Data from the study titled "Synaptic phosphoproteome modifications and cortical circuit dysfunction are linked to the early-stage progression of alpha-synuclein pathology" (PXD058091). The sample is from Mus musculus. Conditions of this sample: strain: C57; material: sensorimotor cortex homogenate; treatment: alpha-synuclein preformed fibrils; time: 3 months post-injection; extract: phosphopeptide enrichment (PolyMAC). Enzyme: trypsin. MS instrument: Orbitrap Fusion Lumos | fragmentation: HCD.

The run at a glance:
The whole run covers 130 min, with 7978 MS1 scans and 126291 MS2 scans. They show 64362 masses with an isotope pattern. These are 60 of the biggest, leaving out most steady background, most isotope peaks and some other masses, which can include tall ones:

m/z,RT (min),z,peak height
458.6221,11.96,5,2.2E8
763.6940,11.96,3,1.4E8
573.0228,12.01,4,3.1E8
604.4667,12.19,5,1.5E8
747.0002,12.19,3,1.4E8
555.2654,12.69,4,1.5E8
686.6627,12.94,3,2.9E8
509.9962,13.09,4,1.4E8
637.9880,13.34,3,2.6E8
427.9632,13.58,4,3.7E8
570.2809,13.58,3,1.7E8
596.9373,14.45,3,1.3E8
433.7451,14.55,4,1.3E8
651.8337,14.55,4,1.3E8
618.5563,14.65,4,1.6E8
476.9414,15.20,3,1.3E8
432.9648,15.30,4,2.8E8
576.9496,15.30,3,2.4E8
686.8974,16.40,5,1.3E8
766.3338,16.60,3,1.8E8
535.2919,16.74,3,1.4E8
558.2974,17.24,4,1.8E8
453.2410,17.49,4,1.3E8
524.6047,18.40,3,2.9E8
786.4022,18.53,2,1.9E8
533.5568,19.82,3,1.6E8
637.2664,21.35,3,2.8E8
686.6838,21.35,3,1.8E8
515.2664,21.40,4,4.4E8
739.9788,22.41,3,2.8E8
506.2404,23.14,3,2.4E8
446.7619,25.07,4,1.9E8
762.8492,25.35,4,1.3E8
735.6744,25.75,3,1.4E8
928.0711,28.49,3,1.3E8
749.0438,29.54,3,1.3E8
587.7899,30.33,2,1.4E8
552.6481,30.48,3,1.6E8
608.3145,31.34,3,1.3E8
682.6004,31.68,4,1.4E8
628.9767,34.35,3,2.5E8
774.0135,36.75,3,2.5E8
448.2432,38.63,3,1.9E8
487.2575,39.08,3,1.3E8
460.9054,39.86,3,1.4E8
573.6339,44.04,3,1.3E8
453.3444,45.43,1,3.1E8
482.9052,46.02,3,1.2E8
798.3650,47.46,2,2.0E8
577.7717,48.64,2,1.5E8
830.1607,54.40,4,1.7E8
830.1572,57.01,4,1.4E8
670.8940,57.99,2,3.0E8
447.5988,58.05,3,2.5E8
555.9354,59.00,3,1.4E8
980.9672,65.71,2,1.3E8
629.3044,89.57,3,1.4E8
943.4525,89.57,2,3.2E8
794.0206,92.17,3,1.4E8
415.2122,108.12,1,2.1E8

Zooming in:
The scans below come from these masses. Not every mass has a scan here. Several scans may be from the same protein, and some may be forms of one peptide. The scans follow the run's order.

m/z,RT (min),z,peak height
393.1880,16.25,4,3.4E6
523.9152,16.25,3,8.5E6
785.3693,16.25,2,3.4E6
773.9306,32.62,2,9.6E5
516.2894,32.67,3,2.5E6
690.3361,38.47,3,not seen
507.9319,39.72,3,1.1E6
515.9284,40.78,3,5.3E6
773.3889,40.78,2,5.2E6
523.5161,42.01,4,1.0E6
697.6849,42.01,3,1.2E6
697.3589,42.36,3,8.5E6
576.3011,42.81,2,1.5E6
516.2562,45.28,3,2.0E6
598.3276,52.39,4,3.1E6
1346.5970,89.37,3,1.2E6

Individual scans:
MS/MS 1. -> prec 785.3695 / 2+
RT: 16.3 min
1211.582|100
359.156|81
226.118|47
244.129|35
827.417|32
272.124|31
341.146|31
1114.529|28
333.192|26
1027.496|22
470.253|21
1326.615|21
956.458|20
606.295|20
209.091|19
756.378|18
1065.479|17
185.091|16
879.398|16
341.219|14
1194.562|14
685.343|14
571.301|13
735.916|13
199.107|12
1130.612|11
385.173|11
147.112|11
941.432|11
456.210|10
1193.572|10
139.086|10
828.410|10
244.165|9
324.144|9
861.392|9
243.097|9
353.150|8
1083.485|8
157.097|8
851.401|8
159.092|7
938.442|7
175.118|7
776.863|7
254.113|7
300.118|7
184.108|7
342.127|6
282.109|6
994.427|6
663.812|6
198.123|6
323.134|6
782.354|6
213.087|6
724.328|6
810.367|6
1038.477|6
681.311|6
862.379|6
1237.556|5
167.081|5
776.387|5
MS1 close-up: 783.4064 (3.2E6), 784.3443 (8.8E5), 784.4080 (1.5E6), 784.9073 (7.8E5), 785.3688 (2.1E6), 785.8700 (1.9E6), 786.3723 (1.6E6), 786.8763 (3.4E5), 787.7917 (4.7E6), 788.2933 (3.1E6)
Matches:
- DKDPSAEAANTHWK [secure, 99%]
Protein: Rab3 GTPase-activating protein non-catalytic subunit (Rab3gap2, Q8BMG7)
Matched peaks: {"y_1": 147.112, "y_2": 333.192, "y_3": 470.253, "y_4": 571.301, "y_5": 685.343, "y_6": 756.378, "y_7": 827.417, "y_8": 956.458, "y_9": 1027.496, "y_10": 1114.529, "y_11": 1211.582, "y_11 2+": 606.295, "y_12": 1326.615, "y_12 2+": 663.812, "b_2": 244.129, "b_3": 359.156, "b_4": 456.210, "b_12": 1237.556, "y_8-H2O": 938.442, "y_11-H2O": 1193.572, "y_11-NH3": 1194.562, "b_2-H2O": 226.118, "b_3-H2O": 341.146, "b_3-NH3": 342.127, "parent-NH3 2+": 776.863, "int(PS-CO)": 157.097, "int(PS-H2O)": 167.081, "int(PS)": 185.091, "int(DP)": 213.087, "int(AEA-H2O)": 254.113, "int(AEA)": 272.124, "int(DPS-H2O)": 282.109, "int(DPS)": 300.118, "int(HW)": 324.144, "int(PSAE)": 385.173, "Imm-W": 159.092}

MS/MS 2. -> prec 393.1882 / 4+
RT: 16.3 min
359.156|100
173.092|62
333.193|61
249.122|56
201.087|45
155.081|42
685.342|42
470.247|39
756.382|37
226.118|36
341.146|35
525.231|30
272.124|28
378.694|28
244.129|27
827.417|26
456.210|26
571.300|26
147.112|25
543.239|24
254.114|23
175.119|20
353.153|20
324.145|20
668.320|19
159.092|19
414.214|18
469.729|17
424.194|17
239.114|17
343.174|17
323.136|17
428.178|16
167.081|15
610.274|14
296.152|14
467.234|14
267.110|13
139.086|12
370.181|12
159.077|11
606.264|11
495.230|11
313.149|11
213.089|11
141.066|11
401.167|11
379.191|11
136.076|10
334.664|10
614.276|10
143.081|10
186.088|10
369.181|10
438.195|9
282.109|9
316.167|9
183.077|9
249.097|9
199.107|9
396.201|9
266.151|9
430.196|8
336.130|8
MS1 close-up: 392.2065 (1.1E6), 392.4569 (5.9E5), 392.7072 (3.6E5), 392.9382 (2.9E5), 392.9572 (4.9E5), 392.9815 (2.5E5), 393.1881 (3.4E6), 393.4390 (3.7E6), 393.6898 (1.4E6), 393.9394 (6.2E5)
Same neutral mass as scan 1, at another charge and at about the same time. Shared peaks include that scan's b_4, y_1, y_2, y_3, y_4, y_5, y_6 and y_7.
Matches:
- DKDPSAEAANTHWK [secure, 99%]
Protein: Rab3 GTPase-activating protein non-catalytic subunit (Rab3gap2, Q8BMG7)
Matched peaks: {"y_1": 147.112, "y_2": 333.193, "y_3": 470.247, "y_4": 571.300, "y_5": 685.342, "y_5 2+": 343.174, "y_6": 756.382, "y_6 2+": 378.694, "y_7": 827.417, "y_7 2+": 414.214, "b_2": 244.129, "b_3": 359.156, "b_4": 456.210, "b_5": 543.239, "b_5 2+": 272.124, "b_6": 614.276, "y_2-NH3": 316.167, "y_5-NH3": 668.320, "y_5-NH3 2+": 334.664, "y_6-NH3 2+": 370.181, "y_8-H2O 2+": 469.729, "b_2-H2O": 226.118, "b_3-H2O": 341.146, "b_4-H2O": 438.195, "b_5-H2O": 525.231, "b_12-H2O 2+": 610.274, "int(SA-H2O)": 141.066, "int(AA)": 143.081, "int(SA)": 159.077, "int(AE-CO)": 173.092, "int(AE-H2O)": 183.077, "int(AN)": 186.088, "int(AE)": 201.087, "int(DP)": 213.089, "int(TH)": 239.114, "int(HW-CO)": 296.152, "int(HW)": 324.145, "int(ANTH)": 424.194, "Imm-W": 159.092}

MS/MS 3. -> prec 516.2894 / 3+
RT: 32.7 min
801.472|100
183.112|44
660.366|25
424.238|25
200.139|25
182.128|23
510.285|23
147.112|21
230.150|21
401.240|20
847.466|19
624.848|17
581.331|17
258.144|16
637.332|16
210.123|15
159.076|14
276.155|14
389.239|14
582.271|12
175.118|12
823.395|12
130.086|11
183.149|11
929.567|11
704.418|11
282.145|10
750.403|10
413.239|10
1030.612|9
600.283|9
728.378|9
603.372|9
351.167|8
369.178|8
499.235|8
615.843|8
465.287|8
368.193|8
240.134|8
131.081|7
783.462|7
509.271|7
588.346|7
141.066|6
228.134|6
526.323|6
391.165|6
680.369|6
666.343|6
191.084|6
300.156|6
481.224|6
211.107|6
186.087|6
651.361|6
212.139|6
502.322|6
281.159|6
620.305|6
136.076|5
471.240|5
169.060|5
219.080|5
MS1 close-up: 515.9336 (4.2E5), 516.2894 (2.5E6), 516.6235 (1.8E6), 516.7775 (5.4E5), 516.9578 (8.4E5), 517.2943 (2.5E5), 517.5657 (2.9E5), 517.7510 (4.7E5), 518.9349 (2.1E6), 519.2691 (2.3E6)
Matches:
- QVASMTKPTTIIEK [secure, 99%]
Protein: Fatty acid-binding protein, heart (Fabp3, P11404)
Matched peaks: {"y_1": 147.112, "y_2": 276.155, "y_3": 389.239, "y_4": 502.322, "y_5": 603.372, "y_6": 704.418, "y_7": 801.472, "y_7 2+": 401.240, "y_8": 929.567, "y_8 2+": 465.287, "y_9": 1030.612, "y_10 2+": 581.331, "y_11 2+": 624.848, "y_12 2+": 660.366, "b_2": 228.134, "y_1-NH3": 130.086, "y_2-H2O": 258.144, "y_7-H2O": 783.462, "y_11-H2O 2+": 615.843, "y_12-H2O 2+": 651.361, "b_2-H2O": 210.123, "b_2-NH3": 211.107, "b_3-H2O": 281.159, "b_3-NH3": 282.145, "b_4-H2O": 368.193, "b_4-NH3": 369.178, "b_5-H2O": 499.235, "b_6-H2O": 600.283, "b_7-H2O": 728.378, "a_2": 200.139, "parent-H2O 3+": 510.285, "int(AS-CO)": 131.081, "int(AS-H2O)": 141.066, "int(AS)": 159.076, "int(SM-CO)": 191.084, "int(TK-H2O)": 212.139, "int(SM)": 219.080, "int(TK)": 230.150, "int(PTT)": 300.156, "int(ASMT)": 391.165, "int(PTTI)": 413.239, "int(PTTII)": 526.323}

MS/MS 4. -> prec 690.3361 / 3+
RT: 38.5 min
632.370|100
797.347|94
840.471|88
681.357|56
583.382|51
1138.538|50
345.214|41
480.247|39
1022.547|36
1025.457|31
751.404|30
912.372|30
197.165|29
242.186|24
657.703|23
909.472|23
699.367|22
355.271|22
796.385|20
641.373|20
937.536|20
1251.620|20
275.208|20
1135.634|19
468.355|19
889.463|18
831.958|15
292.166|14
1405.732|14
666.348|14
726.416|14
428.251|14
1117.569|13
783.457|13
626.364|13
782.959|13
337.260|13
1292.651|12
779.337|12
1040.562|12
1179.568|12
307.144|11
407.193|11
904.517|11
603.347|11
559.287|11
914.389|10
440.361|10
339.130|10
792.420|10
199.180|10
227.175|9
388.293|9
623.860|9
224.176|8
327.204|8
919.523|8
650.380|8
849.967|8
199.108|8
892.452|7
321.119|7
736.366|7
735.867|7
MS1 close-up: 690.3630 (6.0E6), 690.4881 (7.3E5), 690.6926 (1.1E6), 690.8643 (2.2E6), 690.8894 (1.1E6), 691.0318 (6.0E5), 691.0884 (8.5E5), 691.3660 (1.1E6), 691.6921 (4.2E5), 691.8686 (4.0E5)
Matches:
- EGS(ph)TLGLTISGGTDKDGKPR [outside chance, 35%]
- EGST(ph)LGLTISGGTDKDGKPR [outside chance, 25%]
Too few site-determining ions to place the modification firmly.
Protein: Glutamate receptor interacting protein 2 (Grip2, G3XA20), if the peptide is right
Matched peaks (top candidate): {"y_11": 1117.569, "y_11 2+": 559.287, "y_13 2+": 666.348, "y_15 2+": 751.404, "y_17-NH3 2+": 849.967}

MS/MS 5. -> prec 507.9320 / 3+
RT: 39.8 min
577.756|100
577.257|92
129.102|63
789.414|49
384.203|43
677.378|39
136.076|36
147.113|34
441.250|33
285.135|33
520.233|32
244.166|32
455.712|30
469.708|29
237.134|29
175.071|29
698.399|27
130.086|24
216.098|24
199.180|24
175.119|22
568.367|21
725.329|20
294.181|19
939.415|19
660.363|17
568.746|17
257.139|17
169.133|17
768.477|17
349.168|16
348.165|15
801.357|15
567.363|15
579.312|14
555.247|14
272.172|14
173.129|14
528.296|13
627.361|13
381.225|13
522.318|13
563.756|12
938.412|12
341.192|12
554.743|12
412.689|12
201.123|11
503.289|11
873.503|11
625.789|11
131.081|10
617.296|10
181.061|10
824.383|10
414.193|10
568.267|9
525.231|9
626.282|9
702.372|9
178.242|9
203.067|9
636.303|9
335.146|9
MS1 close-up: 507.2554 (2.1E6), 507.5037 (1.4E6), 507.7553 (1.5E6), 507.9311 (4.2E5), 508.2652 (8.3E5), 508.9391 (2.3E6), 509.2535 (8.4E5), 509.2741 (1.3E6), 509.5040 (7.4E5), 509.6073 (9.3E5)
Matches:
- DSGGSHALVAVFHPK [secure, 99%]
Protein: Cd155 (Pvr, Q91WP1)
Matched peaks: {"y_1": 147.113, "y_2": 244.166, "y_3": 381.225, "y_4": 528.296, "y_5": 627.361, "y_6": 698.399, "y_13 2+": 660.363, "b_2": 203.067, "b_8": 725.329, "b_9": 824.383, "y_1-H2O": 129.102, "y_1-NH3": 130.086, "y_6-NH3 2+": 341.192, "a_2": 175.071}

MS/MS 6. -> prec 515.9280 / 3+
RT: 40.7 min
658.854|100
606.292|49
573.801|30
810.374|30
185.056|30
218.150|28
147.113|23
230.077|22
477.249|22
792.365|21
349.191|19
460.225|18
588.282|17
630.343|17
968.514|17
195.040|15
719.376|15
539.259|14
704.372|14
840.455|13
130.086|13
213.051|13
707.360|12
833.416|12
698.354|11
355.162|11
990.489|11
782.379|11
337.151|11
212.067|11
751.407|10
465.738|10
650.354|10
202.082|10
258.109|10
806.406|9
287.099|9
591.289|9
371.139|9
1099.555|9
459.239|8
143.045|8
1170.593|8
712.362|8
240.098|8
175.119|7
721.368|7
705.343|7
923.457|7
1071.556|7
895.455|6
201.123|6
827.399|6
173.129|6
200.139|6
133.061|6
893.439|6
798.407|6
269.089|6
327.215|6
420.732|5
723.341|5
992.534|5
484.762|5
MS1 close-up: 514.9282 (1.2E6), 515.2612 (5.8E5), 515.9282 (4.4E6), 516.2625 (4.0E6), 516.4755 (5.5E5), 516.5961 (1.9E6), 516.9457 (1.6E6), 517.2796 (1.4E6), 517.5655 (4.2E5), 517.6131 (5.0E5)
Matches:
- DNGIRPSSLEQMAK [secure, 99%]
Protein: Trifunctional enzyme subunit beta, mitochondrial (Hadhb, Q99JY0)
Matched peaks: {"y_1": 147.113, "y_2": 218.150, "y_3": 349.191, "y_4": 477.249, "y_5": 606.292, "y_6": 719.376, "y_7": 806.406, "y_8": 893.439, "y_9": 990.489, "y_10 2+": 573.801, "y_11 2+": 630.343, "y_12 2+": 658.854, "b_2": 230.077, "b_3": 287.099, "b_8": 827.399, "y_1-NH3": 130.086, "y_2-H2O": 200.139, "y_2-NH3": 201.123, "y_4-H2O": 459.239, "y_4-NH3": 460.225, "y_5-H2O": 588.282, "y_13-NH3 2+": 707.360, "b_2-H2O": 212.067, "b_2-NH3": 213.051, "b_3-H2O": 269.089, "b_5-NH3": 539.259, "b_7-NH3": 723.341, "b_8-NH3": 810.374, "b_9-NH3": 923.457, "a_2": 202.082, "int(EQ-H2O)": 240.098, "int(EQ)": 258.109, "int(GIR)": 327.215}

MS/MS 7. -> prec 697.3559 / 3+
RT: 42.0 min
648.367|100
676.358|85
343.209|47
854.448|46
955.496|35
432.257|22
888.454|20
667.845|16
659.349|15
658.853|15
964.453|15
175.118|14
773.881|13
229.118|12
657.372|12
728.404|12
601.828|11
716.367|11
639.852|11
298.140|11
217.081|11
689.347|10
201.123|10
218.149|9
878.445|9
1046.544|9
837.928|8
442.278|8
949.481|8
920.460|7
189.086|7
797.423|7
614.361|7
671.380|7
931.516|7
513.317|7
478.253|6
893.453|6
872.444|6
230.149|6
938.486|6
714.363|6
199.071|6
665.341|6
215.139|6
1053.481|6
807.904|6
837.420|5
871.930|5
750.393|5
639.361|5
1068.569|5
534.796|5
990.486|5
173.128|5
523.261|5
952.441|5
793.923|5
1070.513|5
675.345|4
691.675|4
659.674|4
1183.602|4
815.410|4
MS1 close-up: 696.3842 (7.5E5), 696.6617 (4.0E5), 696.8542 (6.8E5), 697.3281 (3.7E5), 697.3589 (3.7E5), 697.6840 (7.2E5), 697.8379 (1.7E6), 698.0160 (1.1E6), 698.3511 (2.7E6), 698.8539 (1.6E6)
Compared with scan 6, the neutral mass is about 544.28 Da heavier. Recurring here: scan 6's y_2, y_8, y_9 and y_12 2+.
Matches:
- DTVTKDNGIRPSSLEQMAK [probable, 90%]
Protein: Trifunctional enzyme subunit beta, mitochondrial (Hadhb, Q99JY0)
Matched peaks: {"y_2": 218.149, "y_8": 893.453, "y_9": 990.486, "y_12 2+": 658.853, "y_15 2+": 837.420, "b_2": 217.081, "y_2-NH3": 201.123, "b_2-H2O": 199.071, "b_3-H2O": 298.140, "a_2": 189.086, "parent-NH3 3+": 691.675, "y_12 2+ isotope": 659.349, "y_15 2+ isotope": 837.928}

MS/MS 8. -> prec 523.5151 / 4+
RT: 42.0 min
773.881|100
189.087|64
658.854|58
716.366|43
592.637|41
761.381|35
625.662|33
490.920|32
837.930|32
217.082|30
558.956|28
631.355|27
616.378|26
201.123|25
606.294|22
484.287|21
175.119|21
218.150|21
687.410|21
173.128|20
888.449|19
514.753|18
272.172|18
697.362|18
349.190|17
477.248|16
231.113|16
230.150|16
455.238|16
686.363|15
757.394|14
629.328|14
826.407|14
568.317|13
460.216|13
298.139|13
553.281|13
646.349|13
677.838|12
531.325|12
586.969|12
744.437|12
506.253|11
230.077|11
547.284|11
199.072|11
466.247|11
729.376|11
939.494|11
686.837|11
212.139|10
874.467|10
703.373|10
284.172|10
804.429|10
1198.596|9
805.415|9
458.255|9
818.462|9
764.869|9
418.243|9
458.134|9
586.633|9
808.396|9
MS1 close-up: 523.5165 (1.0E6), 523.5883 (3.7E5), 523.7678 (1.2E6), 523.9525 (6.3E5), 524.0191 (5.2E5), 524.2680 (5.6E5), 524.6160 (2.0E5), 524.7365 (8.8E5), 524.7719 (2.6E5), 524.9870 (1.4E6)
Against scan 7, this peptide measures about 0.99 Da heavier. Shared peaks include that scan's b_2, y_2 and y_12 2+. Moved by the same mass, divided by the ion's charge: scan 7's y_15 2+ to 837.930.
Matches:
- DTVTKDN(deam)GIRPSSLEQMAK [secure, 99%]
Protein: Trifunctional enzyme subunit beta, mitochondrial (Hadhb, Q99JY0)
Matched peaks: {"y_2": 218.150, "y_3": 349.190, "y_4": 477.248, "y_5": 606.294, "y_12 2+": 658.854, "y_13 2+": 716.366, "y_14 2+": 773.881, "y_15 2+": 837.930, "y_15 3+": 558.956, "y_16 2+": 888.449, "y_16 3+": 592.637, "y_17 3+": 625.662, "b_2": 217.082, "b_11": 1198.596, "b_13 2+": 686.837, "y_2-NH3": 201.123, "y_4-NH3": 460.216, "y_14-H2O 2+": 764.869, "b_2-H2O": 199.072, "b_3-H2O": 298.139, "b_13-H2O 2+": 677.838, "a_2": 189.087, "int(TK-H2O)": 212.139, "int(TK)": 230.150}

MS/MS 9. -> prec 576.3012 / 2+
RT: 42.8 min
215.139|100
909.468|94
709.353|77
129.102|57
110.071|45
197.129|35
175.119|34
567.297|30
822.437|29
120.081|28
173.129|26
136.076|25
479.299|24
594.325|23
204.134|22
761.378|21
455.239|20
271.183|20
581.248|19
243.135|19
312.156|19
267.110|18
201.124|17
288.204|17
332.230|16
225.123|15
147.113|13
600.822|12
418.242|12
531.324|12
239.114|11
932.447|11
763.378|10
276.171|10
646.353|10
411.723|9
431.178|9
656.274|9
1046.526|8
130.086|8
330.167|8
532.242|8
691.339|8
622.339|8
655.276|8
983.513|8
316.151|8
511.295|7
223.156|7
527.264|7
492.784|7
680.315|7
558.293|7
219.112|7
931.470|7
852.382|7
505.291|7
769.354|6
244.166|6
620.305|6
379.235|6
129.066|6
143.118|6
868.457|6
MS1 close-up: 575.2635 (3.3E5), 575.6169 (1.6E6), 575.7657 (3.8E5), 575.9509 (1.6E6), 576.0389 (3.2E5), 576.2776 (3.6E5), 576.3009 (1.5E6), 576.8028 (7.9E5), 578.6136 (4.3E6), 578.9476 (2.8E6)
Matches:
- ELSLDDFKGK [secure, 99%]
Protein: Thioredoxin-dependent peroxide reductase, mitochondrial (Prdx3, P20108)
Matched peaks: {"y_1": 147.113, "y_2": 204.134, "y_3": 332.230, "y_4": 479.299, "y_5": 594.325, "y_6": 709.353, "y_7": 822.437, "y_7 2+": 411.723, "y_8": 909.468, "y_8 2+": 455.239, "b_2": 243.135, "b_3": 330.167, "y_1-H2O": 129.102, "y_1-NH3": 130.086, "y_6-H2O": 691.339, "b_2-H2O": 225.123, "b_3-H2O": 312.156, "a_2": 215.139, "parent-H2O 2+": 567.297, "int(LS-CO)": 173.129, "int(LS)": 201.124, "int(FK)": 276.171, "int(SLD)": 316.151, "int(SLDD)": 431.178, "Imm-F": 120.081}
Probable second peptide in the scan: HEWQVNGLDDIKDR, 3+, precursor 575.62. Ions: y_1 175.119, b_2 267.110, y_3 418.242, y_4 531.324, b_4 581.248, y_5 646.353, b_5 680.315, y_6 761.378

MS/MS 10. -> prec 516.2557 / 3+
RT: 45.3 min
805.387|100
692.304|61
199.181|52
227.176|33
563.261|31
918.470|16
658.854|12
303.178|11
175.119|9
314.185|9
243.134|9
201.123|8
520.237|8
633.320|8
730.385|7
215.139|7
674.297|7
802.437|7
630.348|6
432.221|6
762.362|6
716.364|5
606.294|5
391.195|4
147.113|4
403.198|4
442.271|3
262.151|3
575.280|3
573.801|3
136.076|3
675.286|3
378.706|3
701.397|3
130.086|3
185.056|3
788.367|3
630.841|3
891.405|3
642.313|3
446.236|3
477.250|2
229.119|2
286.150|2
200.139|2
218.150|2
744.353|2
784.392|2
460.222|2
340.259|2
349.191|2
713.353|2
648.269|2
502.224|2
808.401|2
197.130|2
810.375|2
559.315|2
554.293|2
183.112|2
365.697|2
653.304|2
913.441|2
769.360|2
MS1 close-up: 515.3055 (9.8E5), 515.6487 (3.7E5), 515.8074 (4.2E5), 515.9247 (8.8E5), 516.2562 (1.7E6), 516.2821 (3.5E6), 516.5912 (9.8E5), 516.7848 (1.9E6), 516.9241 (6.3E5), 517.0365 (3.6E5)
Compared with scan 6, the neutral mass is about 0.98 Da heavier. Shared peaks include scan 6's y_1, y_2, y_3, y_4, y_5, y_10 2+, y_11 2+ and y_12 2+.
Matches:
- DN(deam)GIRPSSLEQMAK [secure, 99%]
Protein: Trifunctional enzyme subunit beta, mitochondrial (Hadhb, Q99JY0)
Matched peaks: {"y_1": 147.113, "y_2": 218.150, "y_3": 349.191, "y_4": 477.250, "y_5": 606.294, "y_10 2+": 573.801, "y_11 2+": 630.348, "y_12 2+": 658.854, "y_13 2+": 716.364, "y_1-NH3": 130.086, "y_2-H2O": 200.139, "y_2-NH3": 201.123, "y_4-NH3": 460.222, "b_8-H2O": 810.375, "int(PSSLEQ)": 642.313}

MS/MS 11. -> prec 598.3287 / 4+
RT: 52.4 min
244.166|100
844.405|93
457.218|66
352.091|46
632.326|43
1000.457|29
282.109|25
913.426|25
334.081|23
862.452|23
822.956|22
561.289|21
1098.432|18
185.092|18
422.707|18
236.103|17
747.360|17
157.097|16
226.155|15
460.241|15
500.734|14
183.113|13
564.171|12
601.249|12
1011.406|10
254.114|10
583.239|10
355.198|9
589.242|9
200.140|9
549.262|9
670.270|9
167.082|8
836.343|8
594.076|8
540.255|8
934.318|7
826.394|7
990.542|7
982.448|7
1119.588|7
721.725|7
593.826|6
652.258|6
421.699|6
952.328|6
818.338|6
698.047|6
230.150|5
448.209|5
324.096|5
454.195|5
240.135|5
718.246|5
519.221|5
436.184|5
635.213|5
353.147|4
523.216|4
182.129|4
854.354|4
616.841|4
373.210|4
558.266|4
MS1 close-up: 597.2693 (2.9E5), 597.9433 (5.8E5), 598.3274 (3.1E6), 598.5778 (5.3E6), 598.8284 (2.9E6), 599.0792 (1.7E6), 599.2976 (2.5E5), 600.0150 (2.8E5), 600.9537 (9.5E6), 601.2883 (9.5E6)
Matches:
- QVASMTKPTTIIEKN(deam)GDTITIK [uncertain, 50%]
Protein: Fatty acid-binding protein, heart (Fabp3, P11404), if the peptide is right
Matched peaks: {"y_8": 862.452, "y_9": 990.542, "y_10": 1119.588, "y_11 2+": 616.841, "y_15 2+": 822.956, "y_19 3+": 698.047, "y_20 3+": 721.725, "a_2": 200.140, "parent-H2O 4+": 593.826, "parent-NH3 4+": 594.076}

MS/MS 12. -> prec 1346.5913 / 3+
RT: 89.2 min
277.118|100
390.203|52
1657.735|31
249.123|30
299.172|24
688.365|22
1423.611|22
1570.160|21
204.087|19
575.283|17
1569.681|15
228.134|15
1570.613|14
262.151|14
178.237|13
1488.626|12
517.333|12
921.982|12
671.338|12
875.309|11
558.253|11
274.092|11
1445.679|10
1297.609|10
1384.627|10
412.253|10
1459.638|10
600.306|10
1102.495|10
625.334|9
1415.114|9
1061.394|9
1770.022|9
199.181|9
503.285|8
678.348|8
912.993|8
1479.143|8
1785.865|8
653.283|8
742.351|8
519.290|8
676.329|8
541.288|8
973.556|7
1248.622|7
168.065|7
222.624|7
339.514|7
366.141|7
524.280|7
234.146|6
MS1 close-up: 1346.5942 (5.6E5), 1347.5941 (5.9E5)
Matches: not identified

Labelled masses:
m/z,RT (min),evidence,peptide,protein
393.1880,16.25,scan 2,DKDPSAEAANTHWK,Rab3gap2
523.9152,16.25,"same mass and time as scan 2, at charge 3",DKDPSAEAANTHWK,Rab3gap2
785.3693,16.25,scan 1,DKDPSAEAANTHWK,Rab3gap2
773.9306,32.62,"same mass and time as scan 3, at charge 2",QVASMTKPTTIIEK,Fabp3
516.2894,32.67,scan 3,QVASMTKPTTIIEK,Fabp3
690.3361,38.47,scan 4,EGS(ph)TLGLTISGGTDKDGKPR (only a guess),"Grip2, if the peptide is right"
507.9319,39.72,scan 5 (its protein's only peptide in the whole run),DSGGSHALVAVFHPK,Pvr (rests on one peptide)
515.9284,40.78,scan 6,DNGIRPSSLEQMAK,Hadhb
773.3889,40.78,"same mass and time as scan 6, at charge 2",DNGIRPSSLEQMAK,Hadhb
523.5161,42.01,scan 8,DTVTKDN(deam)GIRPSSLEQMAK,Hadhb
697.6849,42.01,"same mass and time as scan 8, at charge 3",DTVTKDN(deam)GIRPSSLEQMAK,Hadhb
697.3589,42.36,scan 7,DTVTKDNGIRPSSLEQMAK,Hadhb
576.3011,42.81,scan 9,ELSLDDFKGK,Prdx3
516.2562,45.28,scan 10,DN(deam)GIRPSSLEQMAK,Hadhb
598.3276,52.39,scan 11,QVASMTKPTTIIEKN(deam)GDTITIK (only a guess),"Fabp3, if the peptide is right"
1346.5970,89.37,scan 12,not assigned,-

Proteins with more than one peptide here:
- Scans 6, 7, 8 and 10: 2 peptides of Trifunctional enzyme subunit beta, mitochondrial (Hadhb, Q99JY0). These scans cover residues 274-292 of its 475 residues.